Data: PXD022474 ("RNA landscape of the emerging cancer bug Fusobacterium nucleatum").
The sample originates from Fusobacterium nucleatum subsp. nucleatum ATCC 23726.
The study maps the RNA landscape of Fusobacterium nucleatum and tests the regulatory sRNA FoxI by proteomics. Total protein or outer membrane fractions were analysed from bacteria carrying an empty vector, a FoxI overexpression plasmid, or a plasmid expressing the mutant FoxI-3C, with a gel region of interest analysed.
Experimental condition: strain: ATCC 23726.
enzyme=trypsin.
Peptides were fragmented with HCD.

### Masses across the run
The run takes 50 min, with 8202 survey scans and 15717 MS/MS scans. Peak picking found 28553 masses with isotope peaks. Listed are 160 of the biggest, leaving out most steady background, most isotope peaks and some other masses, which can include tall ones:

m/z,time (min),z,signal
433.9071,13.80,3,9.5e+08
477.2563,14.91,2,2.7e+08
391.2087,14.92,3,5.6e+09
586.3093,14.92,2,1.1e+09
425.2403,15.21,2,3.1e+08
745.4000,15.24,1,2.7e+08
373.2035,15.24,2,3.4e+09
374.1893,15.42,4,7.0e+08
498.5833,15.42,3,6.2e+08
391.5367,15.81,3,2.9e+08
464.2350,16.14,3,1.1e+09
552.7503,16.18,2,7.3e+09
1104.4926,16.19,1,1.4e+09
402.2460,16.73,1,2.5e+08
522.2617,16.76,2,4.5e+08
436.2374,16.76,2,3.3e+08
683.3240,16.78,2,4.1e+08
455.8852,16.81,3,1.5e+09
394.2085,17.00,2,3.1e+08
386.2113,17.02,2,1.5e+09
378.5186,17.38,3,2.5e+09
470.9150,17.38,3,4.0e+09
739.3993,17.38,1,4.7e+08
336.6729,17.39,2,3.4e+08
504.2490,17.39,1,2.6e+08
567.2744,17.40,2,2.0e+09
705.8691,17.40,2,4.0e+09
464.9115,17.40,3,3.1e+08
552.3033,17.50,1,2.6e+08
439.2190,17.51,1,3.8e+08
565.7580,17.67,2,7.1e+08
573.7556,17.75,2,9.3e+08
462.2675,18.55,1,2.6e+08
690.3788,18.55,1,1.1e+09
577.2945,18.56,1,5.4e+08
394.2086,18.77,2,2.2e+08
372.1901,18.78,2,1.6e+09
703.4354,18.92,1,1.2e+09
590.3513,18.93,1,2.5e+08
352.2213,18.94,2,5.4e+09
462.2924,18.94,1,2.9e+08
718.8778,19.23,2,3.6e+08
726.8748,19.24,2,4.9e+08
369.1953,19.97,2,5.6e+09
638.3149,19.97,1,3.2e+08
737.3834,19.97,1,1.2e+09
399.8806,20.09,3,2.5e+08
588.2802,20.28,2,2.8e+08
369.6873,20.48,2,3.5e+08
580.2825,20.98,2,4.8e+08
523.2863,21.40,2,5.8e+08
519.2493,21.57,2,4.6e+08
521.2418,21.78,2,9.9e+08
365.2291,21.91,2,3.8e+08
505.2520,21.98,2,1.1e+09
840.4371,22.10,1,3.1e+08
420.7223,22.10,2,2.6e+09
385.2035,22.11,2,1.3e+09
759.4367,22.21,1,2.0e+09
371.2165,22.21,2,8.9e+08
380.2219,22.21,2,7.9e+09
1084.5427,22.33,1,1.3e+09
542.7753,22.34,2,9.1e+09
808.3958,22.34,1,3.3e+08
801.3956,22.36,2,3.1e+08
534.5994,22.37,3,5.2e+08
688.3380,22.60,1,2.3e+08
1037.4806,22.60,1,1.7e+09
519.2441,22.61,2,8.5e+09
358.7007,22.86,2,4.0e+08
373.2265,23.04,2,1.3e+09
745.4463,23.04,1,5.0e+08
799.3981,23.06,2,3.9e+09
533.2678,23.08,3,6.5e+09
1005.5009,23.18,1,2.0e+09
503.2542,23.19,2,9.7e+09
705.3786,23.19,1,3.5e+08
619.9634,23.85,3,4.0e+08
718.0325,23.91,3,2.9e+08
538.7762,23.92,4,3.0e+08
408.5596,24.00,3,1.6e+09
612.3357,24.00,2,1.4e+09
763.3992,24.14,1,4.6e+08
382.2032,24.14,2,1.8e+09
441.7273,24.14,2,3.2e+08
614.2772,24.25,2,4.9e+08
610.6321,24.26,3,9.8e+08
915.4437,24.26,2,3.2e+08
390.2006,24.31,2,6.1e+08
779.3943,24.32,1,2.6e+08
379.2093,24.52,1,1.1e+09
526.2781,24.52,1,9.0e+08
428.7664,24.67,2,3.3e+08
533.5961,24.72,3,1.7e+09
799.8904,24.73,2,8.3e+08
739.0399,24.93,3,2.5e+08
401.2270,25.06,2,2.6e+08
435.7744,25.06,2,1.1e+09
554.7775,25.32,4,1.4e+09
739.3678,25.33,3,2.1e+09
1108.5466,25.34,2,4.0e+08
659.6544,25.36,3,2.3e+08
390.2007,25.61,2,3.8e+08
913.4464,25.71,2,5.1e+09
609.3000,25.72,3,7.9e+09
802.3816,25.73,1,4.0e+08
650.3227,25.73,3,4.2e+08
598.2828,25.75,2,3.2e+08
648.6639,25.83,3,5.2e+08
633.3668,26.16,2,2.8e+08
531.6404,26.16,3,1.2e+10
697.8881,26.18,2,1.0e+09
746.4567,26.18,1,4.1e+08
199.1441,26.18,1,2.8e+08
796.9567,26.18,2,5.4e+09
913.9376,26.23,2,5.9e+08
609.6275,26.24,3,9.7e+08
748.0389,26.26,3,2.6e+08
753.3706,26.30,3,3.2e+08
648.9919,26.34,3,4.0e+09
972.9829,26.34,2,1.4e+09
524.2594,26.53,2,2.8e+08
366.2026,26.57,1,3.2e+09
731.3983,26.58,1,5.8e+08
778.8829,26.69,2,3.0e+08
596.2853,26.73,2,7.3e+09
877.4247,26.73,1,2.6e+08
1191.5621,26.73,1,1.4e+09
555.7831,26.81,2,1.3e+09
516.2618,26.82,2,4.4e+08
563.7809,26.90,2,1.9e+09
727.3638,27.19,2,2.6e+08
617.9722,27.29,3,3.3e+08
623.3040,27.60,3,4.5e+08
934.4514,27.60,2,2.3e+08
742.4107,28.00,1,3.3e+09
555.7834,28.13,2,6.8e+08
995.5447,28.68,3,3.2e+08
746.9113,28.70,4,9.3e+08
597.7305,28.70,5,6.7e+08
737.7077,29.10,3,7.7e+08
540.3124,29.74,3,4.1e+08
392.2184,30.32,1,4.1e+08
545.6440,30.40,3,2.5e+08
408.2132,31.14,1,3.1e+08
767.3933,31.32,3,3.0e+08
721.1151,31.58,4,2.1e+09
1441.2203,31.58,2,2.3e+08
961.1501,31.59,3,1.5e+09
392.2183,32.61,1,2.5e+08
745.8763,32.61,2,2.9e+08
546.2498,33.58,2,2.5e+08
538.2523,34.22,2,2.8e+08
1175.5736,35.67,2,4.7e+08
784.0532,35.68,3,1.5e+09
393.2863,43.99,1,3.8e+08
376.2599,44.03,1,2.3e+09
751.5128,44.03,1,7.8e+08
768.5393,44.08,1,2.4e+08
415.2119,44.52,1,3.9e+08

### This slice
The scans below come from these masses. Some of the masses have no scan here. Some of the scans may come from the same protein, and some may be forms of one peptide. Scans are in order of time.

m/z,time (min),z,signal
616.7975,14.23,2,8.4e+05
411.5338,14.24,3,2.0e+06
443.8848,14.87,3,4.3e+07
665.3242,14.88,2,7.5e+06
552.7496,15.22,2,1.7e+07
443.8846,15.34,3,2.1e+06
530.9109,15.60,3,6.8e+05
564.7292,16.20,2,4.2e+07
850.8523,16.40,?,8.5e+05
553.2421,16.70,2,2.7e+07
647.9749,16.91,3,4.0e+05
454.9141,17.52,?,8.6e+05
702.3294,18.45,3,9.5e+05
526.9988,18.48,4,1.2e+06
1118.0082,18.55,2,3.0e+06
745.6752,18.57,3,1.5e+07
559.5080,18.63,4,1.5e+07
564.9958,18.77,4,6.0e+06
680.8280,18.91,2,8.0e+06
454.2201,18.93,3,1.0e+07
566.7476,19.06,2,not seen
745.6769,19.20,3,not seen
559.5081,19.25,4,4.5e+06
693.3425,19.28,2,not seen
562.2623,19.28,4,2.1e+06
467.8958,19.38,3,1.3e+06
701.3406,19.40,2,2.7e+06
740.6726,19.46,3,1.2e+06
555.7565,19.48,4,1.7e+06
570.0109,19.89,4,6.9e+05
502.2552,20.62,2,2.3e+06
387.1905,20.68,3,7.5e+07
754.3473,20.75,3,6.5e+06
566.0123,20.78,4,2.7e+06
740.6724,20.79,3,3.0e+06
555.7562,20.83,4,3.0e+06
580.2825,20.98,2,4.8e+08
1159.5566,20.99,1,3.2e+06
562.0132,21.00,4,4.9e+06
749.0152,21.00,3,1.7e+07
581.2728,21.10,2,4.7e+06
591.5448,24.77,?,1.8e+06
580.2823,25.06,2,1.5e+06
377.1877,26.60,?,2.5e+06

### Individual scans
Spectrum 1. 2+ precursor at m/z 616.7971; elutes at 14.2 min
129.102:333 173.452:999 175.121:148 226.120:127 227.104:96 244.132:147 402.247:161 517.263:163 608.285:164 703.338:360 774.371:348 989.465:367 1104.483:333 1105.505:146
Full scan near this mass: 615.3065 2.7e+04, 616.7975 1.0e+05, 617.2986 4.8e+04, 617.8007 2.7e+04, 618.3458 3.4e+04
Ranked matches:
1) KDSQAADDQVR (confident, 99%)
Peak assignments: 175.121 y1 | 226.120 b2-H2O | 227.104 b2-NH3 | 244.132 b2 | 402.247 y3 | 517.263 y4 | 608.285 precursor-NH3++ | 703.338 y6 | 774.371 y7 | 989.465 y9 | 1104.483 y10

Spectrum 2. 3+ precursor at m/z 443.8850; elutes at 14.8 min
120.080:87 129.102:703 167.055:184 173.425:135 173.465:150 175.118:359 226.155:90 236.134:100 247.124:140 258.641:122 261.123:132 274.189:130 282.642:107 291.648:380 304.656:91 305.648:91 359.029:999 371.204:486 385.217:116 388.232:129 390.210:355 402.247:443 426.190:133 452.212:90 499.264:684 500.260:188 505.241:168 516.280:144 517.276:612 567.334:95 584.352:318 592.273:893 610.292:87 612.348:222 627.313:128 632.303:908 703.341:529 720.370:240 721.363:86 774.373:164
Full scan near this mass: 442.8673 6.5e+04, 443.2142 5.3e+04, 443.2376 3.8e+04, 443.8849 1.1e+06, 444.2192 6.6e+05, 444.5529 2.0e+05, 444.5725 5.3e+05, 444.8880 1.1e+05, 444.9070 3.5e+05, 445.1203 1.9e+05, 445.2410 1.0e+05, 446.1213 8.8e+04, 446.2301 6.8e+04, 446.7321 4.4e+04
Compared with scan 1, this peptide measures about 97.05 Da heavier. Shared peaks include scan 1's y1, y3, y4, y6 and y7.
Ranked matches:
1) PKDSQAADDQVR (confident, 99%)
Peak assignments: 175.118 y1 | 226.155 b2 | 274.189 y2 | 305.648 b6-NH3++ | 385.217 y3-NH3 | 402.247 y3 | 499.264 y4-H2O | 517.276 y4 | 610.292 b6-NH3 | 627.313 b6 | 632.303 y5 | 703.341 y6 | 774.373 y7

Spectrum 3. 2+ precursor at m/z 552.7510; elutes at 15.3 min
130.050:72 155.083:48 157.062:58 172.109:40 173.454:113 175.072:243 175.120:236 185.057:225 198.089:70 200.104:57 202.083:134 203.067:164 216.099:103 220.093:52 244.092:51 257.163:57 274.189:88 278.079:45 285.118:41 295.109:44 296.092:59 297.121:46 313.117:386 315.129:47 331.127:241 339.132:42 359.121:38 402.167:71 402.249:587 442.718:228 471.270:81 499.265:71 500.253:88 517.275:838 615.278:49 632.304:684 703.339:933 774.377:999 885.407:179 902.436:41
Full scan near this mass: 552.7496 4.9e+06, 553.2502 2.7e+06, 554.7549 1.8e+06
Against scan 1, the neutral mass is about 128.09 Da lighter. Shared peaks include that scan's y1, y3, y4, y6 and y7.
Ranked matches:
1) DSQAADDQVR (confident, 99%)
Peak assignments: 172.109 internal QA-CO | 175.072 a2 | 175.120 y1 | 185.057 b2-H2O | 198.089 internal SQ-H2O | 200.104 internal QA | 203.067 b2 | 216.099 internal SQ | 244.092 internal DQ | 257.163 y2-NH3 | 274.189 y2 | 313.117 b3-H2O | 331.127 b3 | 359.121 internal DDQ | 402.167 b4 | 402.249 y3 | 442.718 y8-H2O++ | 499.265 y4-H2O | 500.253 y4-NH3 | 517.275 y4 | 615.278 y5-NH3 | 632.304 y5 | 703.339 y6 | 774.377 y7 | 885.407 y8-NH3 | 902.436 y8

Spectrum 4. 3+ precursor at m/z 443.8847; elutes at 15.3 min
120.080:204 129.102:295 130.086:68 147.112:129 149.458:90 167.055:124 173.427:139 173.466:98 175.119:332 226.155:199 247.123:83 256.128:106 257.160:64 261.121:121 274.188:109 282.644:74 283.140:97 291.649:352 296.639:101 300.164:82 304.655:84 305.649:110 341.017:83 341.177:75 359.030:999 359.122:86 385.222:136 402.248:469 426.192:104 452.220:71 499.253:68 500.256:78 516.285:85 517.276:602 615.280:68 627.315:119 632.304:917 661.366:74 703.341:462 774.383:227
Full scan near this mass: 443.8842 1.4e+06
Same precursor as scan 2. Recurring here: scan 2's b6, y1, y2, y3, y4, y5, y6 and y7.
Ranked matches:
1) PKDSQAADDQVR (confident, 99%)
Peak assignments: 175.119 y1 | 226.155 b2 | 257.160 y2-NH3 | 274.188 y2 | 305.649 b6-NH3++ | 341.177 b3 | 359.122 internal DDQ | 385.222 y3-NH3 | 402.248 y3 | 500.256 y4-NH3 | 517.276 y4 | 615.280 y5-NH3 | 627.315 b6 | 632.304 y5 | 703.341 y6 | 774.383 y7

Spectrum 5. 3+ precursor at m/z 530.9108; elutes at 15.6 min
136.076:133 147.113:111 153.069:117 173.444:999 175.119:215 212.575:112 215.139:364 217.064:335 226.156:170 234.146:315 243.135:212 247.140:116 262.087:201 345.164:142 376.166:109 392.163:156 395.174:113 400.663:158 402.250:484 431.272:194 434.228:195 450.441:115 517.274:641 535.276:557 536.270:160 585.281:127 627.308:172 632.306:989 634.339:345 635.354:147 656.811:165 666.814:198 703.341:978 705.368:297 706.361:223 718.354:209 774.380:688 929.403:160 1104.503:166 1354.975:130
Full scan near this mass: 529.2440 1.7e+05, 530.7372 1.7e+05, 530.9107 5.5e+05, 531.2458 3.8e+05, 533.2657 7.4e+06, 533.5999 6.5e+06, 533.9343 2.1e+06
Compared with scan 2, this peptide measures about 261.08 Da heavier. Shared peaks include scan 2's y1, y3, y4, y5, y6 and y7.
Ranked matches:
1) M[Oxidation]NPKDSQAADDQVR (confident, 99%)
Peak assignments: 175.119 y1 | 226.156 internal PK | 262.087 b2 | 400.663 b7-NH3++ | 402.250 y3 | 517.274 y4 | 632.306 y5 | 656.811 y12-NH3++ | 703.341 y6 | 774.380 y7 | 1104.503 y10

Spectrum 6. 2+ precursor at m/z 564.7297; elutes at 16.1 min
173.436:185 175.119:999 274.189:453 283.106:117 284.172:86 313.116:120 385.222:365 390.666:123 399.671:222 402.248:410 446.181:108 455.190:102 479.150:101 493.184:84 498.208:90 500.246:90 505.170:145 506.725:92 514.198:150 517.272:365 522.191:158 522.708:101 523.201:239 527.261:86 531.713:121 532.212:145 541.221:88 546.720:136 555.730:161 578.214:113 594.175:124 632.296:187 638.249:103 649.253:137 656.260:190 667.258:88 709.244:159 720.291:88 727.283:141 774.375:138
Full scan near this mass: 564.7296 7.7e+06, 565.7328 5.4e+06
Against scan 3, the neutral mass is about 23.96 Da heavier. Recurring here: that scan's y1, y2, y3 and y4. Moved by the same mass: scan 3's y5 to 656.260.
Ranked matches:
1) DSQAADDQVR with an aluminium ion in place of three protons (+23.958 Da); the site is not settled (probable, 90%)
Peak assignments: 175.119 y1 | 274.189 y2 | 313.116 b3-H2O | 385.222 y3-NH3 | 390.666 y7-H2O++ | 399.671 y7++ | 402.248 y3 | 455.190 b5-H2O | 498.208 y9-H2O++ | 500.246 y4-NH3 | 517.272 y4 | 555.730 precursor-H2O++ | 594.175 b6-H2O | 638.249 y5-H2O | 656.260 y5

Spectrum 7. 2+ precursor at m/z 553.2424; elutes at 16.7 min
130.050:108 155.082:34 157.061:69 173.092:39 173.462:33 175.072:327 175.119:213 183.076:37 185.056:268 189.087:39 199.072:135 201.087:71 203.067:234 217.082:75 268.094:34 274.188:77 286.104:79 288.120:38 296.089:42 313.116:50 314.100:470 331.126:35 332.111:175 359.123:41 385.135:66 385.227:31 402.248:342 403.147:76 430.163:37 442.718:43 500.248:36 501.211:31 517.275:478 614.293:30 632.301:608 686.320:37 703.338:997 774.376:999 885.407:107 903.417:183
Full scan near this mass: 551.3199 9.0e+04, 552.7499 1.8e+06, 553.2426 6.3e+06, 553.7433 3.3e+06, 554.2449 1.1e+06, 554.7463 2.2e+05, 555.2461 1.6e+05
Against scan 3, the neutral mass is about 0.98 Da heavier. Shared peaks include scan 3's b2, y1, y2, y3, y4, y5, y6 and y7. Moved by the same mass: scan 3's b3 to 332.111, b4 to 403.147, y8 to 903.417.
Ranked matches:
1) DSQ[Deamidated]AADDQVR (confident, 99%)
Peak assignments: 173.092 internal Q[Deamidated]A-CO | 175.072 a2 | 175.119 y1 | 185.056 b2-H2O | 189.087 internal SQ[Deamidated]-CO | 199.072 internal SQ[Deamidated]-H2O | 201.087 internal Q[Deamidated]A | 203.067 b2 | 217.082 internal SQ[Deamidated] | 274.188 y2 | 288.120 internal SQ[Deamidated]A | 314.100 b3-H2O | 332.111 b3 | 359.123 internal DDQ | 385.135 b4-H2O | 402.248 y3 | 403.147 b4 | 500.248 y4-NH3 | 517.275 y4 | 614.293 y5-H2O | 632.301 y5 | 703.338 y6 | 774.376 y7 | 885.407 y8-H2O | 903.417 y8

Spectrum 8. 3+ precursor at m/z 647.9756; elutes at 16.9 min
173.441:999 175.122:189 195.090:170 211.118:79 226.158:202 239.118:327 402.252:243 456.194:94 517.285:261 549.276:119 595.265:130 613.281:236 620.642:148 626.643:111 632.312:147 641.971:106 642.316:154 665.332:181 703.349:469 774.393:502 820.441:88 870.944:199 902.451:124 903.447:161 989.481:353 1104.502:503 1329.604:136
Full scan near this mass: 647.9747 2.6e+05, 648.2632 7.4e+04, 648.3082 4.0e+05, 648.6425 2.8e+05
Compared with scan 5, the neutral mass is about 351.19 Da heavier. Recurring here: that scan's y1, y3, y4, y5, y6, y7 and y10. Shifted by that mass: that scan's b2 to 613.281 (b5 here).
Ranked matches:
1) HTLM[Oxidation]NPKDSQAADDQVR (confident, 99%)
Peak assignments: 175.122 y1 | 211.118 a2 | 226.158 internal PK | 239.118 b2 | 402.252 y3 | 517.285 y4 | 595.265 b5-H2O | 613.281 b5 | 632.312 y5 | 641.971 precursor-H2O+++ | 642.316 precursor-NH3+++ | 665.332 y12++ | 703.349 y6 | 774.393 y7 | 820.441 b7-H2O | 902.451 y8 | 989.481 y9 | 1104.502 y10

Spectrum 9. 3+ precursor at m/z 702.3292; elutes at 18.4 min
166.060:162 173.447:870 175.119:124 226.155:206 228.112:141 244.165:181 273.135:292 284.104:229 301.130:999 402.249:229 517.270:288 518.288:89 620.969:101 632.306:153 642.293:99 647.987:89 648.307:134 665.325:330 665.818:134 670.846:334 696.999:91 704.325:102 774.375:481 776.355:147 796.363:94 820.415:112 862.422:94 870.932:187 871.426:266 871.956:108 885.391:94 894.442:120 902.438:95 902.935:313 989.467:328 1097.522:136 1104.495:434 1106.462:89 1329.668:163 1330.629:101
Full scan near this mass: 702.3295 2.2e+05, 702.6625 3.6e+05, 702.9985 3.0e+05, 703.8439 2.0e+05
Relative to scan 8, the neutral mass is about 163.06 Da heavier. Recurring here: scan 8's y1, y3, y5, y7, y8, y9, y10 and y12++.
Ranked matches:
1) YHTLM[Oxidation]NPKDSQAADDQVR (confident, 99%)
Peak assignments: 175.119 y1 | 226.155 internal PK | 273.135 a2 | 301.130 b2 | 402.249 y3 | 517.270 y4 | 632.306 y5 | 665.325 y12++ | 774.375 y7 | 870.932 y16-CH4SO++ | 885.391 y8-NH3 | 902.438 y8 | 902.935 y16++ | 989.467 y9 | 1104.495 y10

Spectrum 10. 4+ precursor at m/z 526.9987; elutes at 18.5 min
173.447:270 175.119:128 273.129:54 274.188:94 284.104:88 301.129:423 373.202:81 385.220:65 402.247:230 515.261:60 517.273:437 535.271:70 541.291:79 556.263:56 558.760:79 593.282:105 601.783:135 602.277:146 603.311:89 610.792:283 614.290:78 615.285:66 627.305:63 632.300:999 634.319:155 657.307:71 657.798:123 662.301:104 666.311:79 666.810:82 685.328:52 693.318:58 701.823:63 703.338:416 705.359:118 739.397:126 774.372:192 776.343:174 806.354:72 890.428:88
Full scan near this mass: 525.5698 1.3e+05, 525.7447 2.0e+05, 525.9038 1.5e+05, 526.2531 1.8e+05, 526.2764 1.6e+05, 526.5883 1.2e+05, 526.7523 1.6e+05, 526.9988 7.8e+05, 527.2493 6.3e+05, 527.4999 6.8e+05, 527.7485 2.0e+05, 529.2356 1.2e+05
Same neutral mass as scan 9, in a different charge state and at about the same time. The peaks in common include that scan's b2, y1, y3, y4, y5 and y7.
Ranked matches:
1) YHTLM[Oxidation]NPKDSQAADDQVR (confident, 99%)
Peak assignments: 175.119 y1 | 274.188 y2 | 301.129 b2 | 385.220 y3-NH3 | 402.247 y3 | 515.261 b4 | 517.273 y4 | 558.760 b9++ | 602.277 b10++ | 614.290 y5-H2O | 627.305 internal PKDSQA | 632.300 y5 | 657.307 b11-H2O++ | 657.798 b11-NH3++ | 662.301 b5 | 666.311 b11++ | 666.810 b11++ iso1 | 685.328 y6-H2O | 693.318 b12-NH3++ | 701.823 b12++ | 703.338 y6 | 774.372 y7 | 776.343 b6

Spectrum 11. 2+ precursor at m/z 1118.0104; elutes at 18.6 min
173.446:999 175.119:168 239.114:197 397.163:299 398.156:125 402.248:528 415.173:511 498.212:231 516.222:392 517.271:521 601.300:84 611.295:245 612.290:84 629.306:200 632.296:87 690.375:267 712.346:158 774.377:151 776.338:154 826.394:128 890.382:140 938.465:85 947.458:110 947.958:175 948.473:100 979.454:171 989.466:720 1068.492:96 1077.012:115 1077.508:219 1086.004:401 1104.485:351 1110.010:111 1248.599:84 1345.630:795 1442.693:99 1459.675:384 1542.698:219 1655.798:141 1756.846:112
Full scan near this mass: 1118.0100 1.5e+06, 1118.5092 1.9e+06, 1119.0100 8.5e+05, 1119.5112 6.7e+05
Compared with scan 9, this peptide measures about 130.04 Da heavier. The peaks in common include that scan's y1, y3, y4, y5, y7, y9 and y10.
Ranked matches:
1) NYHTLM[Oxidation]NP[Oxidation]KDSQAADDQVR (possible, 50%)
2) another sequence or form (possible, 50%)
Peak assignments: 175.119 y1 | 239.114 internal HT | 397.163 b3-H2O | 402.248 y3 | 415.173 b3 | 498.212 b4-H2O | 516.222 b4 | 517.271 y4 | 611.295 b5-H2O | 612.290 b5-NH3 | 629.306 b5 | 632.296 y5 | 774.377 y7 | 776.338 b6 | 890.382 b7 | 947.458 y17-CH4SO++ | 947.958 y17-CH4SO++ iso1 | 979.454 y17++ | 989.466 y9 | 1086.004 precursor-CH4SO++ | 1104.485 y10 | 1345.630 y12 | 1459.675 y13 | 1655.798 y15-CH4SO | 1756.846 y16-CH4SO

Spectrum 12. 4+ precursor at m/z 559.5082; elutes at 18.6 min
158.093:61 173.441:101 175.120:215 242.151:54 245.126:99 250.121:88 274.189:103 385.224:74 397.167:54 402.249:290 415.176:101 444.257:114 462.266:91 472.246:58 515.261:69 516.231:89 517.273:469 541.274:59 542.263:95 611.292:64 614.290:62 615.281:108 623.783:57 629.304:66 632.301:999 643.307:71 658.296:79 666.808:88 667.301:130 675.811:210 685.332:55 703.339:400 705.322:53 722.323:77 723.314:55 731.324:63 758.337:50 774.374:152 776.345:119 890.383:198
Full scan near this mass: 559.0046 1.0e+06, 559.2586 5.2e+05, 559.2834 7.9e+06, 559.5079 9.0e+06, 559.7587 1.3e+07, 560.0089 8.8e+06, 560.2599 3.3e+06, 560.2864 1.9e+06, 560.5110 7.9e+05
Relative to scan 9, this peptide measures about 130.04 Da heavier. The peaks in common include that scan's y1, y3, y4, y5 and y7.
Ranked matches:
1) NYHTLM[Oxidation]NP[Oxidation]KDSQAADDQVR (likely, 70%)
2) another sequence or form (unlikely, 30%)
Peak assignments: 158.093 y1-NH3 | 175.120 y1 | 242.151 internal P[Oxidation]K | 250.121 a2 | 274.189 y2 | 385.224 y3-NH3 | 397.167 b3-H2O | 402.249 y3 | 415.176 b3 | 515.261 internal YHTL | 517.273 y4 | 611.292 b5-H2O | 614.290 y5-H2O | 615.281 y5-NH3 | 623.783 b10++ | 629.304 b5 | 632.301 y5 | 643.307 internal P[Oxidation]KDSQA | 658.296 b11-H2O++ | 667.301 b11++ | 685.332 y6-H2O | 703.339 y6 | 722.323 b12-H2O++ | 731.324 b12++ | 758.337 b6-H2O | 774.374 y7 | 776.345 b6 | 890.383 b7

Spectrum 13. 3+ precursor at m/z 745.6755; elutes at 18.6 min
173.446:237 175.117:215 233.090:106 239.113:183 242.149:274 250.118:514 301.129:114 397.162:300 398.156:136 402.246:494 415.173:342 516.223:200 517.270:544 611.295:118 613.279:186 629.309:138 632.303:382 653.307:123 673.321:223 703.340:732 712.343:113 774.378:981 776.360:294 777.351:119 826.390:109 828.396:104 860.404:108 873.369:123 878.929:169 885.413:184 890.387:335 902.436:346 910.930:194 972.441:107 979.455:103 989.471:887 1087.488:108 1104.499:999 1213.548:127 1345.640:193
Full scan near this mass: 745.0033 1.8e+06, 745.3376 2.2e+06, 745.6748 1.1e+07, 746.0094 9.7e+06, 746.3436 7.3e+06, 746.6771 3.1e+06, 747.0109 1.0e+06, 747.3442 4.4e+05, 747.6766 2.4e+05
Relative to scan 9, the neutral mass is about 130.04 Da heavier. Shared peaks include that scan's y1, y3, y4, y5, y7, y8, y9 and y10.
Ranked matches:
1) NYHTLM[Oxidation]NP[Oxidation]KDSQAADDQVR (likely, 75%)
2) another sequence or form (unlikely, 25%)
Peak assignments: 175.117 y1 | 239.113 internal HT | 242.149 internal P[Oxidation]K | 250.118 a2 | 301.129 internal YH | 397.162 b3-H2O | 402.246 y3 | 415.173 b3 | 516.223 b4 | 517.270 y4 | 611.295 b5-H2O | 629.309 b5 | 632.303 y5 | 653.307 y17+++ | 673.321 y12++ | 703.340 y6 | 712.343 b6-CH4SO | 774.378 y7 | 826.390 b7-CH4SO | 860.404 y15++ | 873.369 b7-NH3 | 878.929 y16-CH4SO++ | 885.413 y8-NH3 | 890.387 b7 | 902.436 y8 | 910.930 y16++ | 972.441 y9-NH3 | 979.455 y17++ | 989.471 y9 | 1104.499 y10 | 1345.640 y12

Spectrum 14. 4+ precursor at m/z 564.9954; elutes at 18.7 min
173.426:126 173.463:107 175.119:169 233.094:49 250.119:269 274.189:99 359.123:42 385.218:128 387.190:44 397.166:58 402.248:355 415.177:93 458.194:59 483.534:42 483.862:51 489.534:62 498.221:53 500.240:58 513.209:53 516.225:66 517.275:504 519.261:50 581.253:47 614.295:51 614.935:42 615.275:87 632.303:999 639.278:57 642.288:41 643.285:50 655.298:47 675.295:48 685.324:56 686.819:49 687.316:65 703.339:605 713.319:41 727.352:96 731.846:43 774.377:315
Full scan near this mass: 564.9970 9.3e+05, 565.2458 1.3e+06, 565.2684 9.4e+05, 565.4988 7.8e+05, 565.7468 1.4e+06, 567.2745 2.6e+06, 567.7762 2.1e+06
Against scan 9, the neutral mass is about 151.99 Da heavier. Shared peaks include scan 9's y1, y3, y4, y5 and y7.
Ranked matches:
1) NYHTLM[Oxidation]NPKDSQAADDQVR and a calcium ion in place of two protons (+37.947 Da), position not fixed by the fragments (probable, 85%)
2) another sequence or form (unlikely, 15%)
Peak assignments: 175.119 y1 | 250.119 a2 | 274.189 y2 | 359.123 internal DDQ | 385.218 y3-NH3 | 397.166 b3-H2O | 402.248 y3 | 415.177 b3 | 458.194 internal DDQV | 516.225 b4 | 517.275 y4 | 581.253 y15+++ | 614.295 y5-H2O | 614.935 y16+++ | 615.275 y5-NH3 | 632.303 y5 | 675.295 y12-H2O++ | 685.324 y6-H2O | 703.339 y6 | 774.377 y7

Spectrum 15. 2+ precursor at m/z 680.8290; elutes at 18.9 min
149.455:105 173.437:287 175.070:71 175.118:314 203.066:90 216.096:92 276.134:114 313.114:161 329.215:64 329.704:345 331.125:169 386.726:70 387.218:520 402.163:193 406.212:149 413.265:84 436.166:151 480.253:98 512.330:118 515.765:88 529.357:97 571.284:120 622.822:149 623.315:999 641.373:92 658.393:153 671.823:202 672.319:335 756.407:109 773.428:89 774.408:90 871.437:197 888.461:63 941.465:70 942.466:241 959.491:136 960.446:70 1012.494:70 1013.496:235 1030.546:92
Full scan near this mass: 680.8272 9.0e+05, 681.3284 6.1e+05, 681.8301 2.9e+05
Relative to scan 7, the neutral mass is about 255.17 Da heavier. Recurring here: that scan's b2 and y1. Moved by the same mass: that scan's y2 to 529.357 (y4 here).
Ranked matches:
1) DSQAADDQ[Deamidated]VRVR (confident, 99%)
Peak assignments: 175.070 a2 | 175.118 y1 | 203.066 b2 | 216.096 internal SQ | 313.114 b3-H2O | 331.125 b3 | 387.218 y6++ | 402.163 b4 | 413.265 y3-NH3 | 480.253 y8++ | 512.330 y4-NH3 | 515.765 y9++ | 529.357 y4 | 571.284 y10-NH3++ | 623.315 y11++ | 641.373 y5-NH3 | 658.393 y5 | 671.823 precursor-H2O++ | 672.319 precursor-NH3++ | 756.407 y6-NH3 | 773.428 y6 | 871.437 y7-NH3 | 888.461 y7 | 942.466 y8-NH3 | 959.491 y8 | 1013.496 y9-NH3

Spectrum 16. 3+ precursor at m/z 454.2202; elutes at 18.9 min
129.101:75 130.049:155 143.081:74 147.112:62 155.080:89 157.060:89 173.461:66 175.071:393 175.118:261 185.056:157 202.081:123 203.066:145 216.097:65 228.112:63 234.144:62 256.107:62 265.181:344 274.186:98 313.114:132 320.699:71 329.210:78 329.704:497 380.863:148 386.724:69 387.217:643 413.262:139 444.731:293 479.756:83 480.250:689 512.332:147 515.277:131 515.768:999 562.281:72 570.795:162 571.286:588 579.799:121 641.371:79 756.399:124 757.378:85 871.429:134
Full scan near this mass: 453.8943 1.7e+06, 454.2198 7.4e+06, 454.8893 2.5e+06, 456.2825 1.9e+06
Same neutral mass as scan 15, in a different charge state and at about the same time. Recurring here: scan 15's b2, y1, y6++, y8++ and y9++.
Ranked matches:
1) DSQAADDQ[Deamidated]VRVR (confident, 99%)
Peak assignments: 143.081 internal AA | 175.071 a2 | 175.118 y1 | 185.056 b2-H2O | 203.066 b2 | 216.097 internal SQ | 265.181 y4++ | 274.186 y2 | 313.114 b3-H2O | 329.704 y5++ | 387.217 y6++ | 413.262 y3-NH3 | 444.731 y7++ | 480.250 y8++ | 512.332 y4-NH3 | 515.768 y9++ | 570.795 y10-H2O++ | 571.286 y10-NH3++ | 579.799 y10++ | 641.371 y5-NH3 | 756.399 y6-NH3 | 871.429 y7-NH3

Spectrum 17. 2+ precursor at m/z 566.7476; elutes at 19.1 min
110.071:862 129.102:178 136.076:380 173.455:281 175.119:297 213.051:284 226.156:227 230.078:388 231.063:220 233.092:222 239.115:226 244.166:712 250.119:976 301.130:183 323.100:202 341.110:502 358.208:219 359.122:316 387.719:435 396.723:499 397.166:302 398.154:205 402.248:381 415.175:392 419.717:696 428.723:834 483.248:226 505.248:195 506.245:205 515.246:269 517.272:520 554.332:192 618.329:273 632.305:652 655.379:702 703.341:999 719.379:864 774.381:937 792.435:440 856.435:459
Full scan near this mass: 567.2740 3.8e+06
Against scan 3, this peptide measures about 27.99 Da heavier. The peaks in common include that scan's y1, y3, y4, y5, y6 and y7. Moved by the same mass: scan 3's b2 to 231.063, b3 to 359.122.
Ranked matches:
1) [Formyl]-DSQAADDQVR (likely, 70%)
2) DS[Formyl]QAADDQVR (unlikely, 15%)
3) another sequence or form (unlikely, 15%)
The doubt is over which residue is modified.
Peak assignments for the first candidate: 175.119 y1 | 213.051 b2-H2O | 231.063 b2 | 341.110 b3-H2O | 359.122 b3 | 402.248 y3 | 517.272 y4 | 632.305 y5 | 703.341 y6 | 774.381 y7

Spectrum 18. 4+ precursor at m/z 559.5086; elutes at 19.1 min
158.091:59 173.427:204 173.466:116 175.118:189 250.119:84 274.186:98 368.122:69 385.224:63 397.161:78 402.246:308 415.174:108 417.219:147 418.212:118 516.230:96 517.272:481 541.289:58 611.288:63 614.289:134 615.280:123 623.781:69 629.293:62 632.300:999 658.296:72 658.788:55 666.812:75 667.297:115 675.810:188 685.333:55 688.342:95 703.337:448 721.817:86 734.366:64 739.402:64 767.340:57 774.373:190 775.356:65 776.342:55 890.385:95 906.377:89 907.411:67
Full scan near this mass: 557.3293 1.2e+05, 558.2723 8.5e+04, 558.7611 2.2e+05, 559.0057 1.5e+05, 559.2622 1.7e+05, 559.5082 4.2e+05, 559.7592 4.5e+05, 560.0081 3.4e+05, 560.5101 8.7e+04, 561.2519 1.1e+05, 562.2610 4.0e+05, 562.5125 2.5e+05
Compared with scan 2, the neutral mass is about 905.37 Da heavier. Shared peaks include that scan's y1, y2, y3, y4, y5, y6 and y7.
Ranked matches:
1) NYHTLM[Dioxidation]NPKDSQAADDQVR (probable, 85%)
2) another sequence or form (unlikely, 15%)
Peak assignments: 158.091 y1-NH3 | 175.118 y1 | 250.119 a2 | 274.186 y2 | 385.224 y3-NH3 | 397.161 b3-H2O | 402.246 y3 | 415.174 b3 | 517.272 y4 | 611.288 b5-H2O | 614.289 y5-H2O | 615.280 y5-NH3 | 623.781 b10++ | 632.300 y5 | 658.296 b11-H2O++ | 658.788 b11-NH3++ | 667.297 b11++ | 685.333 y6-H2O | 703.337 y6 | 774.373 y7 | 906.377 b7

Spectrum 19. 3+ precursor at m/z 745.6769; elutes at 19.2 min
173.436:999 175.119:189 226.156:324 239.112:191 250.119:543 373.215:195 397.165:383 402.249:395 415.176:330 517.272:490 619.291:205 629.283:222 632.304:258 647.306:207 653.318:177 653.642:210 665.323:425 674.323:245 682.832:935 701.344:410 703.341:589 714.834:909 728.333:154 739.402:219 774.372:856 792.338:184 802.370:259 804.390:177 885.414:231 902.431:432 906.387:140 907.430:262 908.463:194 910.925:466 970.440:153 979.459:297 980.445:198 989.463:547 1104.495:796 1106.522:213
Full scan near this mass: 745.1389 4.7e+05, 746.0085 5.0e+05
Same neutral mass as scan 18, at another charge and at about the same time. Shared peaks include that scan's b3, b7, y1, y3, y4, y5, y6 and y7.
Ranked matches:
1) NYHTLM[Dioxidation]NPKDSQAADDQVR (probable, 85%)
2) another sequence or form (unlikely, 15%)
Peak assignments: 175.119 y1 | 226.156 internal PK | 239.112 internal HT | 250.119 a2 | 397.165 b3-H2O | 402.249 y3 | 415.176 b3 | 517.272 y4 | 632.304 y5 | 665.323 y12++ | 703.341 y6 | 774.372 y7 | 792.338 b6 | 802.370 b14++ | 885.414 y8-NH3 | 902.431 y8 | 906.387 b7 | 910.925 y16++ | 970.440 y17-H2O++ | 979.459 y17++ | 989.463 y9 | 1104.495 y10

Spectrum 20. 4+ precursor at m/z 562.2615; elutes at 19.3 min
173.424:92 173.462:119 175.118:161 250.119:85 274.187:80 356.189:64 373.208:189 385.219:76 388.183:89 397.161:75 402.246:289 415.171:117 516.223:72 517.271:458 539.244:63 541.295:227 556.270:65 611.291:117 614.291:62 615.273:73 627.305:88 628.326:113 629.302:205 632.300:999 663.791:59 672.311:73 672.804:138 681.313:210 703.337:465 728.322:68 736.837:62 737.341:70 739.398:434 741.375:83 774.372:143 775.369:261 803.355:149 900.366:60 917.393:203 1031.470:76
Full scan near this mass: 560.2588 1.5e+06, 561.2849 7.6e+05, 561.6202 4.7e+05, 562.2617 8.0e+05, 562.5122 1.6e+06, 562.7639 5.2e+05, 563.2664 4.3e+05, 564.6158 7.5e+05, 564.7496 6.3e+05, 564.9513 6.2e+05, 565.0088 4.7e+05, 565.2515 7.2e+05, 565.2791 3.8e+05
Ranked matches: unassigned

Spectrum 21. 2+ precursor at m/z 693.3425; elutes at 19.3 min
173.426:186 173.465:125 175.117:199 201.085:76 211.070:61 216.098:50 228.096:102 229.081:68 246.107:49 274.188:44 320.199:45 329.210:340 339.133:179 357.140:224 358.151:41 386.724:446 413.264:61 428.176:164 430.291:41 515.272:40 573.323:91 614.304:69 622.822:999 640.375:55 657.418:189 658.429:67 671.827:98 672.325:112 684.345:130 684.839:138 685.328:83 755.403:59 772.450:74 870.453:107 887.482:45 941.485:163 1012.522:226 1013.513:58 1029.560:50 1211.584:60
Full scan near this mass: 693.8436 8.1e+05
Ranked matches:
1) [Delta:H(2)C(2)]-DSQAADDQVRVR (probable, 90%)
Peak assignments: 175.117 y1 | 201.085 a2 | 211.070 b2-H2O | 216.098 internal SQ | 229.081 b2 | 274.188 y2 | 339.133 b3-H2O | 357.140 b3 | 386.724 y6++ | 413.264 y3-NH3 | 428.176 b4 | 430.291 y3 | 515.272 y9++ | 614.304 y11-NH3++ | 622.822 y11++ | 657.418 y5 | 684.345 precursor-H2O++ | 684.839 precursor-NH3++ | 755.403 y6-NH3 | 772.450 y6 | 870.453 y7-NH3 | 887.482 y7 | 941.485 y8-NH3 | 1012.522 y9-NH3 | 1029.560 y9 | 1211.584 b11

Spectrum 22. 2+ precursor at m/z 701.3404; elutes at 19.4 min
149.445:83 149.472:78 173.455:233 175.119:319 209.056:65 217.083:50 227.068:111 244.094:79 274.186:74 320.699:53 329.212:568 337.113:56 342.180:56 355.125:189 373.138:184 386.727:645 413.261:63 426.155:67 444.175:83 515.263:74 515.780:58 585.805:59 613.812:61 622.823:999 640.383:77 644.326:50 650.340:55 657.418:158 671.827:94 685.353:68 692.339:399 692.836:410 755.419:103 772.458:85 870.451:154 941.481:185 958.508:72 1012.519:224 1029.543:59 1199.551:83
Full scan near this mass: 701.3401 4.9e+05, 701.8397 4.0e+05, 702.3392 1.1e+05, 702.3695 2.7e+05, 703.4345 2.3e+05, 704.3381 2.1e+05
Relative to scan 21, the neutral mass is about 16.00 Da heavier. The peaks in common include scan 21's y1, y2, y5, y6++, y9 and y11++. Moved by the same mass: scan 21's b3 to 373.138, b4 to 444.175.
Ranked matches:
1) [Acetyl]-DSQAADDQVRVR (probable, 85%)
2) another sequence or form (unlikely, 15%)
Peak assignments: 175.119 y1 | 217.083 a2 | 227.068 b2-H2O | 244.094 internal DQ | 274.186 y2 | 355.125 b3-H2O | 373.138 b3 | 386.727 y6++ | 413.261 y3-NH3 | 444.175 b4 | 613.812 y11-H2O++ | 622.823 y11++ | 640.383 y5-NH3 | 657.418 y5 | 692.339 precursor-H2O++ | 692.836 precursor-NH3++ | 755.419 y6-NH3 | 870.451 y7-NH3 | 941.481 y8-NH3 | 958.508 y8 | 1012.519 y9-NH3 | 1029.543 y9

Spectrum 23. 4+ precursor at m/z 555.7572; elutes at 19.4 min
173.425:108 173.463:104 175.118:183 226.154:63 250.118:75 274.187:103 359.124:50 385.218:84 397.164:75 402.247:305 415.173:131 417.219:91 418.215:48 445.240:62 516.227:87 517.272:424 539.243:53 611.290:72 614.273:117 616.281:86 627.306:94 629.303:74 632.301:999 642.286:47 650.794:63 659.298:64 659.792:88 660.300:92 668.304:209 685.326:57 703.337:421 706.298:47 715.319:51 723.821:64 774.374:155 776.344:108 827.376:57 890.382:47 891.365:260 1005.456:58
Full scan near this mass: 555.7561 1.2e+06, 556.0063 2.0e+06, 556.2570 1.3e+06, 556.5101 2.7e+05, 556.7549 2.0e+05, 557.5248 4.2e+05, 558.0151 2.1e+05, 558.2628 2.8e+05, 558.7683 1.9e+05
Against scan 14, the neutral mass is about 36.95 Da lighter. Shared peaks include scan 14's b4, y1, y2, y3, y4, y5, y6 and y7.
Ranked matches:
1) NYHTLM[Oxidation]N[Deamidated]PKDSQAADDQVR (probable, 90%)
Peak assignments: 175.118 y1 | 226.154 internal PK | 250.118 a2 | 274.187 y2 | 385.218 y3-NH3 | 397.164 b3-H2O | 402.247 y3 | 415.173 b3 | 516.227 b4 | 517.272 y4 | 611.290 b5-H2O | 616.281 b10++ | 627.306 internal PKDSQA | 629.303 b5 | 632.301 y5 | 650.794 b11-H2O++ | 659.792 b11++ | 660.300 b11++ iso1 | 685.326 y6-H2O | 703.337 y6 | 723.821 b12++ | 774.374 y7 | 776.344 b6 | 891.365 b7

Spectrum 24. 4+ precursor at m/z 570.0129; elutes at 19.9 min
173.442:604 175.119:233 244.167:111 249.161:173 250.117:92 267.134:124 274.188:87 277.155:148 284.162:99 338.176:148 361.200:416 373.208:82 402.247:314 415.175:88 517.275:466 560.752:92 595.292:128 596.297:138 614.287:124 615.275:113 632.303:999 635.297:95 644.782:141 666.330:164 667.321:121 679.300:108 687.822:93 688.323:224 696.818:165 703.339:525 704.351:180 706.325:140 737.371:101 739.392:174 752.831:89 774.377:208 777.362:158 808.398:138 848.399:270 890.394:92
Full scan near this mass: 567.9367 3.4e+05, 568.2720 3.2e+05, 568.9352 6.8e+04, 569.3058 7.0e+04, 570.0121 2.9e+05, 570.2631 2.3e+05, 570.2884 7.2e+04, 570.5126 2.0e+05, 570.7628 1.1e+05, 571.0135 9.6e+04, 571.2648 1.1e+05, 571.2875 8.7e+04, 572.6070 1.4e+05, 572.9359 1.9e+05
Compared with scan 14, this peptide measures about 20.07 Da heavier. The peaks in common include scan 14's b3, y1, y2, y3, y4, y5, y6 and y7.
Ranked matches:
1) NYHTLM[Oxidation]NPK[Carboxymethyl]DSQAADDQVR (likely, 70%)
2) another sequence or form (unlikely, 30%)
Peak assignments: 175.119 y1 | 250.117 a2 | 274.188 y2 | 284.162 internal PK[Carboxymethyl] | 402.247 y3 | 415.175 b3 | 517.275 y4 | 614.287 y5-H2O | 615.275 y5-NH3 | 632.303 y5 | 644.782 b10++ | 679.300 b11-H2O++ | 703.339 y6 | 774.377 y7 | 890.394 b7

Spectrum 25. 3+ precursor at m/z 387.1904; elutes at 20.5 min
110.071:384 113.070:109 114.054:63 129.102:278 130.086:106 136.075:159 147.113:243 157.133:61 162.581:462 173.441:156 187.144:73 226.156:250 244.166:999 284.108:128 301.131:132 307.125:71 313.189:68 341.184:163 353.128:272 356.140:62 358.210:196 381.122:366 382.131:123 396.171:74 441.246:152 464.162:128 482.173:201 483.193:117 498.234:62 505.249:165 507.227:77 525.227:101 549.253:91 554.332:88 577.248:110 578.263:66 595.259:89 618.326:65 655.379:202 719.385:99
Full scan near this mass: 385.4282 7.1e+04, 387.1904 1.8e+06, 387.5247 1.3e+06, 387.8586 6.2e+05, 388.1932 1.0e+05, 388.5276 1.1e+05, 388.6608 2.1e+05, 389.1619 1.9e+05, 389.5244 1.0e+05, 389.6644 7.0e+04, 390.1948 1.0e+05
Ranked matches:
1) [Delta:H(2)C(2)]-NYHTLM[Oxidation]NPK (likely, 80%)
2) another sequence or form (unlikely, 20%)
Peak assignments: 110.071 imm H | 113.070 a1 | 129.102 y1-H2O | 130.086 y1-NH3 | 136.075 imm Y | 147.113 y1 | 226.156 y2-H2O | 244.166 y2 | 301.131 internal YH | 341.184 y3-NH3 | 358.210 y3 | 441.246 y4-CH4SO | 505.249 y4 | 507.227 b8++ | 554.332 y5-CH4SO | 618.326 y5 | 655.379 y6-CH4SO | 719.385 y6

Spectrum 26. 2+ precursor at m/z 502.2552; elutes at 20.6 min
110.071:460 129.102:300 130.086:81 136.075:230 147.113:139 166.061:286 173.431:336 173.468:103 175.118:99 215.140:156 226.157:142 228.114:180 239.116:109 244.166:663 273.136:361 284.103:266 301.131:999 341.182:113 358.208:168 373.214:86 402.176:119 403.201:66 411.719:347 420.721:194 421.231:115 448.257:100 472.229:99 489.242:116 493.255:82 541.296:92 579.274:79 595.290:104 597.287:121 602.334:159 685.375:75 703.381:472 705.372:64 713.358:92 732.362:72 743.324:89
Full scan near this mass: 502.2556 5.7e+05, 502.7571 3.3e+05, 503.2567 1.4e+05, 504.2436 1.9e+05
Ranked matches:
1) YHTLMNPK (confident, 99%)
Peak assignments: 110.071 imm H | 129.102 y1-H2O | 130.086 y1-NH3 | 136.075 imm Y | 147.113 y1 | 215.140 internal TL | 226.157 y2-H2O | 239.116 internal HT | 244.166 y2 | 273.136 a2 | 301.131 b2 | 341.182 y3-NH3 | 358.208 y3 | 402.176 b3 | 411.719 y7-H2O++ | 420.721 y7++ | 472.229 y4-NH3 | 489.242 y4 | 493.255 precursor-H2O++ | 602.334 y5 | 685.375 y6-H2O | 703.381 y6 | 743.324 b6-NH3

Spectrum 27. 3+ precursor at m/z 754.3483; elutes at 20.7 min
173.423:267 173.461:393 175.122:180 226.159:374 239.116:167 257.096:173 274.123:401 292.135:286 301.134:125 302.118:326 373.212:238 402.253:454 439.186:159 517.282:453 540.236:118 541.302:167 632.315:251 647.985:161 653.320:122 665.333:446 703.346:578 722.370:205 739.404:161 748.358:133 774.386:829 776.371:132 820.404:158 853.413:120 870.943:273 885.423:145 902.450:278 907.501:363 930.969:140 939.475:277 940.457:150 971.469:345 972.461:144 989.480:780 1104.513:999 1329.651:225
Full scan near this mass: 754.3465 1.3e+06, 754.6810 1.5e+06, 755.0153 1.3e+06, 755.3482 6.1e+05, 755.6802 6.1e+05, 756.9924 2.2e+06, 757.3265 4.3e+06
Compared with scan 14, the neutral mass is about 4.07 Da heavier. Shared peaks include scan 14's y1, y3, y4, y5, y6 and y7.
Ranked matches:
1) [Acetyl]-NYHTLM[Oxidation]NPKDSQAADDQVR (probable, 85%)
2) another sequence or form (unlikely, 15%)
Peak assignments: 175.122 y1 | 226.159 internal PK | 239.116 internal HT | 292.135 a2 | 301.134 internal YH | 302.118 b2-H2O | 402.253 y3 | 439.186 b3-H2O | 517.282 y4 | 540.236 b4-H2O | 632.315 y5 | 647.985 y17+++ | 653.320 b5-H2O | 665.333 y12++ | 703.346 y6 | 748.358 precursor-H2O+++ | 774.386 y7 | 885.423 y8-NH3 | 902.450 y8 | 939.475 y17-CH4SO++ | 971.469 y17++ | 972.461 y9-NH3 | 989.480 y9 | 1104.513 y10 | 1329.651 y12

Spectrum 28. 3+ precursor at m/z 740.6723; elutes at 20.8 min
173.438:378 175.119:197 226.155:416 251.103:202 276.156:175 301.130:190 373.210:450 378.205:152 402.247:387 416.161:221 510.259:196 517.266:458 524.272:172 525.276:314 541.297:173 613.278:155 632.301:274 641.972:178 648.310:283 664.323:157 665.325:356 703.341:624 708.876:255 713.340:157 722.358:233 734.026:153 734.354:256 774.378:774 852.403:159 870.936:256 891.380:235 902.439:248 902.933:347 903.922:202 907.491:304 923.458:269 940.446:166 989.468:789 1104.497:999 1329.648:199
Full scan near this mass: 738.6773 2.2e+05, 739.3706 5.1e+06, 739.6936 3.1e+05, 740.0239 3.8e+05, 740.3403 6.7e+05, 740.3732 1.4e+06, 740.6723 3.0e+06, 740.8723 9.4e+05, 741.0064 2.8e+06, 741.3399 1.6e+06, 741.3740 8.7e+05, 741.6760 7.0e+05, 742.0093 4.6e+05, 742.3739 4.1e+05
The same neutral mass as scan 23, at another charge. A modification may sit on another residue here, which would move the fragments between the two sites. The peaks in common include scan 23's b7, y1, y3, y5, y6 and y7.
Ranked matches:
1) N[Deamidated]YHTLM[Oxidation]NPKDSQAADDQVR (probable, 95%)
Peak assignments: 175.119 y1 | 226.155 internal PK | 251.103 a2 | 301.130 internal YH | 402.247 y3 | 416.161 b3 | 632.301 y5 | 665.325 y12++ | 703.341 y6 | 713.340 y13-H2O++ | 722.358 y13++ | 774.378 y7 | 852.403 y15++ | 870.936 y16-CH4SO++ | 891.380 b7 | 902.439 y8 | 902.933 y16++ | 989.468 y9 | 1104.497 y10 | 1329.648 y12

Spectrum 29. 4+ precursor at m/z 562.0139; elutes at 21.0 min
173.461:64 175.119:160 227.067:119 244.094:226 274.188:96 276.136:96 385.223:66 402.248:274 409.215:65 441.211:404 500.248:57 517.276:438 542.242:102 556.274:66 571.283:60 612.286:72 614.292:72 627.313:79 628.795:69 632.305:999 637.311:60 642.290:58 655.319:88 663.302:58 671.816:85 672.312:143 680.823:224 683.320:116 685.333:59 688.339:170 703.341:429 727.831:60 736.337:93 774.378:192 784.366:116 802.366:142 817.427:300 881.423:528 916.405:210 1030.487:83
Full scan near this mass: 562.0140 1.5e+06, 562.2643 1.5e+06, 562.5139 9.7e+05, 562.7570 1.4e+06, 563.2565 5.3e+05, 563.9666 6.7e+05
Compared with scan 14, the neutral mass is about 11.93 Da lighter. Recurring here: that scan's y1, y2, y3, y4, y5, y6 and y7.
Ranked matches:
1) [Delta:H(2)C(2)]-NYHTLM[Oxidation]NPKDSQAADDQVR (probable, 85%)
2) another sequence or form (unlikely, 15%)
Peak assignments: 175.119 y1 | 244.094 internal DQ | 274.188 y2 | 276.136 a2 | 385.223 y3-NH3 | 402.248 y3 | 500.248 y4-NH3 | 517.276 y4 | 542.242 b4 | 556.274 internal PKDSQ | 571.283 b9++ | 614.292 y5-H2O | 627.313 internal PKDSQA | 628.795 b10++ | 632.305 y5 | 637.311 b5-H2O | 655.319 b5 | 663.302 b11-H2O++ | 672.312 b11++ | 685.333 y6-H2O | 703.341 y6 | 727.831 b12-NH3++ | 736.337 b12++ | 774.378 y7 | 802.366 b6 | 916.405 b7

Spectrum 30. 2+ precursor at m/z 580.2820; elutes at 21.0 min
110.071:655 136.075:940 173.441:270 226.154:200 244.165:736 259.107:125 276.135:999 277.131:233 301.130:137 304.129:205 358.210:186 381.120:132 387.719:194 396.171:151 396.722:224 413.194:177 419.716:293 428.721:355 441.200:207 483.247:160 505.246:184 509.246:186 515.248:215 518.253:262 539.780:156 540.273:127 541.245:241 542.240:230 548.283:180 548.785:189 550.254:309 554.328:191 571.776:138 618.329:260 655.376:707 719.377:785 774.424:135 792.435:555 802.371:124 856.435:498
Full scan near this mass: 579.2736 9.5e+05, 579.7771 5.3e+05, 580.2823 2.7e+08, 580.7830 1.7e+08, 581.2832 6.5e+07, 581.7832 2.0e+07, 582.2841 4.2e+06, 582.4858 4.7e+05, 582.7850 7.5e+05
Ranked matches:
1) [Delta:H(2)C(2)]-NYHTLM[Oxidation]NPK (probable, 85%)
2) another sequence or form (unlikely, 15%)
Peak assignments: 110.071 imm H | 136.075 imm Y | 226.154 y2-H2O | 244.165 y2 | 276.135 a2 | 301.130 internal YH | 304.129 b2 | 358.210 y3 | 396.722 y7-CH4SO++ | 413.194 a3 | 419.716 y7-H2O++ | 428.721 y7++ | 505.246 y4 | 542.240 b4 | 548.283 precursor-CH4SO++ | 548.785 precursor-CH4SO++ iso1 | 554.328 y5-CH4SO | 618.329 y5 | 655.376 y6-CH4SO | 719.377 y6 | 792.435 y7-CH4SO | 856.435 y7

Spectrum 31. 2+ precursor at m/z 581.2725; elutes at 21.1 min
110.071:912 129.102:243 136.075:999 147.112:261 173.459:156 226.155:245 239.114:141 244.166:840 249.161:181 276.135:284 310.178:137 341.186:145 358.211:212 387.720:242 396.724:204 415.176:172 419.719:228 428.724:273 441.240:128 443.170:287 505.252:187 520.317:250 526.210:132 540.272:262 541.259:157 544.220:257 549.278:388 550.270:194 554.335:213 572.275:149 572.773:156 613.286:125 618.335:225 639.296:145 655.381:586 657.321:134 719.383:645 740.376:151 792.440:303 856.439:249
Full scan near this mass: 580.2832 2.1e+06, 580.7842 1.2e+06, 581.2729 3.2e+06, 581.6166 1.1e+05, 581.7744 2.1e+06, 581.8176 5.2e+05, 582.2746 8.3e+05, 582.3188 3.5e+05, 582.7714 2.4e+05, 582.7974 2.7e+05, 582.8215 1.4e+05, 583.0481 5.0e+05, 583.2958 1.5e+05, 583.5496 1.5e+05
Against scan 30, the neutral mass is about 1.98 Da heavier. Recurring here: that scan's y2, y3, y4, y5, y6, y7 and y7++. Moved by the same mass: scan 30's b4 to 544.220.
Ranked matches:
1) [Formyl]-NYHTLM[Oxidation]NPK (probable, 90%)
Peak assignments: 110.071 imm H | 129.102 y1-H2O | 136.075 imm Y | 147.112 y1 | 226.155 y2-H2O | 239.114 internal HT | 244.166 y2 | 341.186 y3-NH3 | 358.211 y3 | 396.724 y7-CH4SO++ | 415.176 a3 | 419.719 y7-H2O++ | 428.724 y7++ | 443.170 b3 | 505.252 y4 | 526.210 b4-H2O | 544.220 b4 | 549.278 precursor-CH4SO++ | 554.335 y5-CH4SO | 572.275 precursor-H2O++ | 572.773 precursor-H2O++ iso1 | 618.335 y5 | 639.296 b5-H2O | 655.381 y6-CH4SO | 719.383 y6 | 792.440 y7-CH4SO | 856.439 y7

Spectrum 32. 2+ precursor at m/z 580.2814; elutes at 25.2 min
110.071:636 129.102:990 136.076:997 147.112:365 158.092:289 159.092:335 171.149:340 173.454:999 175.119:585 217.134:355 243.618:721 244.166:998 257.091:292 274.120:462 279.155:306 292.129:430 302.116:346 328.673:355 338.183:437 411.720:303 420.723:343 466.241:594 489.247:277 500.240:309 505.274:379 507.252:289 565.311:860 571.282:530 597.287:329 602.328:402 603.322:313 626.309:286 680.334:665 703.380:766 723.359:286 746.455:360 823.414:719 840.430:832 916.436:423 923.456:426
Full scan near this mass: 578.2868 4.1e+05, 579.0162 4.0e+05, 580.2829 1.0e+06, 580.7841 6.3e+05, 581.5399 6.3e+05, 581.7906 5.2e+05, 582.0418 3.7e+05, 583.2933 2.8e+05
Against scan 26, the neutral mass is about 156.05 Da heavier. Recurring here: that scan's y1, y2, y4, y5, y6 and y7++.
Ranked matches:
1) [Acetyl]-NYHTLMNPK (likely, 80%)
2) another sequence or form (unlikely, 20%)
Peak assignments: 110.071 imm H | 129.102 y1-H2O | 136.076 imm Y | 147.112 y1 | 244.166 y2 | 292.129 a2 | 302.116 b2-H2O | 411.720 y7-H2O++ | 420.723 y7++ | 489.247 y4 | 571.282 precursor-H2O++ | 602.328 y5 | 703.380 y6 | 823.414 y7-NH3 | 840.430 y7

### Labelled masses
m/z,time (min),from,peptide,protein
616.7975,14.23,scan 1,KDSQAADDQVR,Major outer membrane protein (D5RCR8)
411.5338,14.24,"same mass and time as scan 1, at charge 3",KDSQAADDQVR,Major outer membrane protein (D5RCR8)
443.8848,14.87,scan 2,PKDSQAADDQVR,Major outer membrane protein (D5RCR8)
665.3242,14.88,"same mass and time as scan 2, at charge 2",PKDSQAADDQVR,Major outer membrane protein (D5RCR8)
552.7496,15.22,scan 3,DSQAADDQVR,Major outer membrane protein (D5RCR8)
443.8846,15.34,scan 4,PKDSQAADDQVR,Major outer membrane protein (D5RCR8)
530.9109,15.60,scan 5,M[Oxidation]NPKDSQAADDQVR,Major outer membrane protein (D5RCR8)
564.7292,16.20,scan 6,"DSQAADDQVR and an aluminium ion in place of three protons (+23.958 Da), position not fixed by the fragments",Major outer membrane protein (D5RCR8)
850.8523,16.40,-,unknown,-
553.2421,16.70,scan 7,DSQ[Deamidated]AADDQVR,Major outer membrane protein (D5RCR8)
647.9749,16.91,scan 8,HTLM[Oxidation]NPKDSQAADDQVR,Major outer membrane protein (D5RCR8)
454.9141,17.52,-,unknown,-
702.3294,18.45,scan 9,YHTLM[Oxidation]NPKDSQAADDQVR,Major outer membrane protein (D5RCR8)
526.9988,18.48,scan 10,YHTLM[Oxidation]NPKDSQAADDQVR,Major outer membrane protein (D5RCR8)
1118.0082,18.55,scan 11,NYHTLM[Oxidation]NP[Oxidation]KDSQAADDQVR (uncertain),"Major outer membrane protein (D5RCR8), if the peptide is right"
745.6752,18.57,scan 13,NYHTLM[Oxidation]NP[Oxidation]KDSQAADDQVR (uncertain),"Major outer membrane protein (D5RCR8), if the peptide is right"
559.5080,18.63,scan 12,NYHTLM[Oxidation]NP[Oxidation]KDSQAADDQVR (uncertain),"Major outer membrane protein (D5RCR8), if the peptide is right"
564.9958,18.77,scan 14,NYHTLM[Oxidation]NPKDSQAADDQVR + a calcium ion in place of two protons (+37.947 Da) (site open),Major outer membrane protein (D5RCR8)
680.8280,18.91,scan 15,DSQAADDQ[Deamidated]VRVR,Major outer membrane protein (D5RCR8)
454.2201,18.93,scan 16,DSQAADDQ[Deamidated]VRVR,Major outer membrane protein (D5RCR8)
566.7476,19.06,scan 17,[Formyl]-DSQAADDQVR (site uncertain),Major outer membrane protein (D5RCR8)
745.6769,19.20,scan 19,NYHTLM[Dioxidation]NPKDSQAADDQVR,Major outer membrane protein (D5RCR8)
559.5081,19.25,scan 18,NYHTLM[Dioxidation]NPKDSQAADDQVR,Major outer membrane protein (D5RCR8)
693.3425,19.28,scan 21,[Delta:H(2)C(2)]-DSQAADDQVRVR,Major outer membrane protein (D5RCR8)
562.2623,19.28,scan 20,unknown,-
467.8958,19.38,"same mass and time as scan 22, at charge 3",[Acetyl]-DSQAADDQVRVR,Major outer membrane protein (D5RCR8)
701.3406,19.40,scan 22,[Acetyl]-DSQAADDQVRVR,Major outer membrane protein (D5RCR8)
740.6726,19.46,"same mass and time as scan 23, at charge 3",NYHTLM[Oxidation]N[Deamidated]PKDSQAADDQVR,Major outer membrane protein (D5RCR8)
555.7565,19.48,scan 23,NYHTLM[Oxidation]N[Deamidated]PKDSQAADDQVR,Major outer membrane protein (D5RCR8)
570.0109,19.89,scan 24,NYHTLM[Oxidation]NPK[Carboxymethyl]DSQAADDQVR (uncertain),"Major outer membrane protein (D5RCR8), if the peptide is right"
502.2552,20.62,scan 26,YHTLMNPK,Major outer membrane protein (D5RCR8)
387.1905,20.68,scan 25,[Delta:H(2)C(2)]-NYHTLM[Oxidation]NPK (uncertain),"Major outer membrane protein (D5RCR8), if the peptide is right"
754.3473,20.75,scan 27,[Acetyl]-NYHTLM[Oxidation]NPKDSQAADDQVR,Major outer membrane protein (D5RCR8)
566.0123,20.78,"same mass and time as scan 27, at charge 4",[Acetyl]-NYHTLM[Oxidation]NPKDSQAADDQVR,Major outer membrane protein (D5RCR8)
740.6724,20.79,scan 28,N[Deamidated]YHTLM[Oxidation]NPKDSQAADDQVR,Major outer membrane protein (D5RCR8)
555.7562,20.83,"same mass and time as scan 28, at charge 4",N[Deamidated]YHTLM[Oxidation]NPKDSQAADDQVR,Major outer membrane protein (D5RCR8)
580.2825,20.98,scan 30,[Delta:H(2)C(2)]-NYHTLM[Oxidation]NPK,Major outer membrane protein (D5RCR8)
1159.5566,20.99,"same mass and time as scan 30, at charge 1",[Delta:H(2)C(2)]-NYHTLM[Oxidation]NPK,Major outer membrane protein (D5RCR8)
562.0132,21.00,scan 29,[Delta:H(2)C(2)]-NYHTLM[Oxidation]NPKDSQAADDQVR,Major outer membrane protein (D5RCR8)
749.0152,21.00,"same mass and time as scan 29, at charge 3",[Delta:H(2)C(2)]-NYHTLM[Oxidation]NPKDSQAADDQVR,Major outer membrane protein (D5RCR8)
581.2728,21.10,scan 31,[Formyl]-NYHTLM[Oxidation]NPK,Major outer membrane protein (D5RCR8)
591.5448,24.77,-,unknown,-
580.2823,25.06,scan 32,[Acetyl]-NYHTLMNPK (uncertain),"Major outer membrane protein (D5RCR8), if the peptide is right"
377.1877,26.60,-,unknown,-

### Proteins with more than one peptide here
- Scans 1, 2, 3, 4, 5, 6, 7, 8, 9, 10, 14, 15, 16, 17, 18, 19, 21, 22, 23, 26, 27, 28, 29, 30 and 31: 10 peptides of Major outer membrane protein (HMPREF0397_1003, D5RCR8). These scans cover residues 114-134 of its 368 residues. Scans 11, 12, 13, 24, 25 and 32 may belong here too.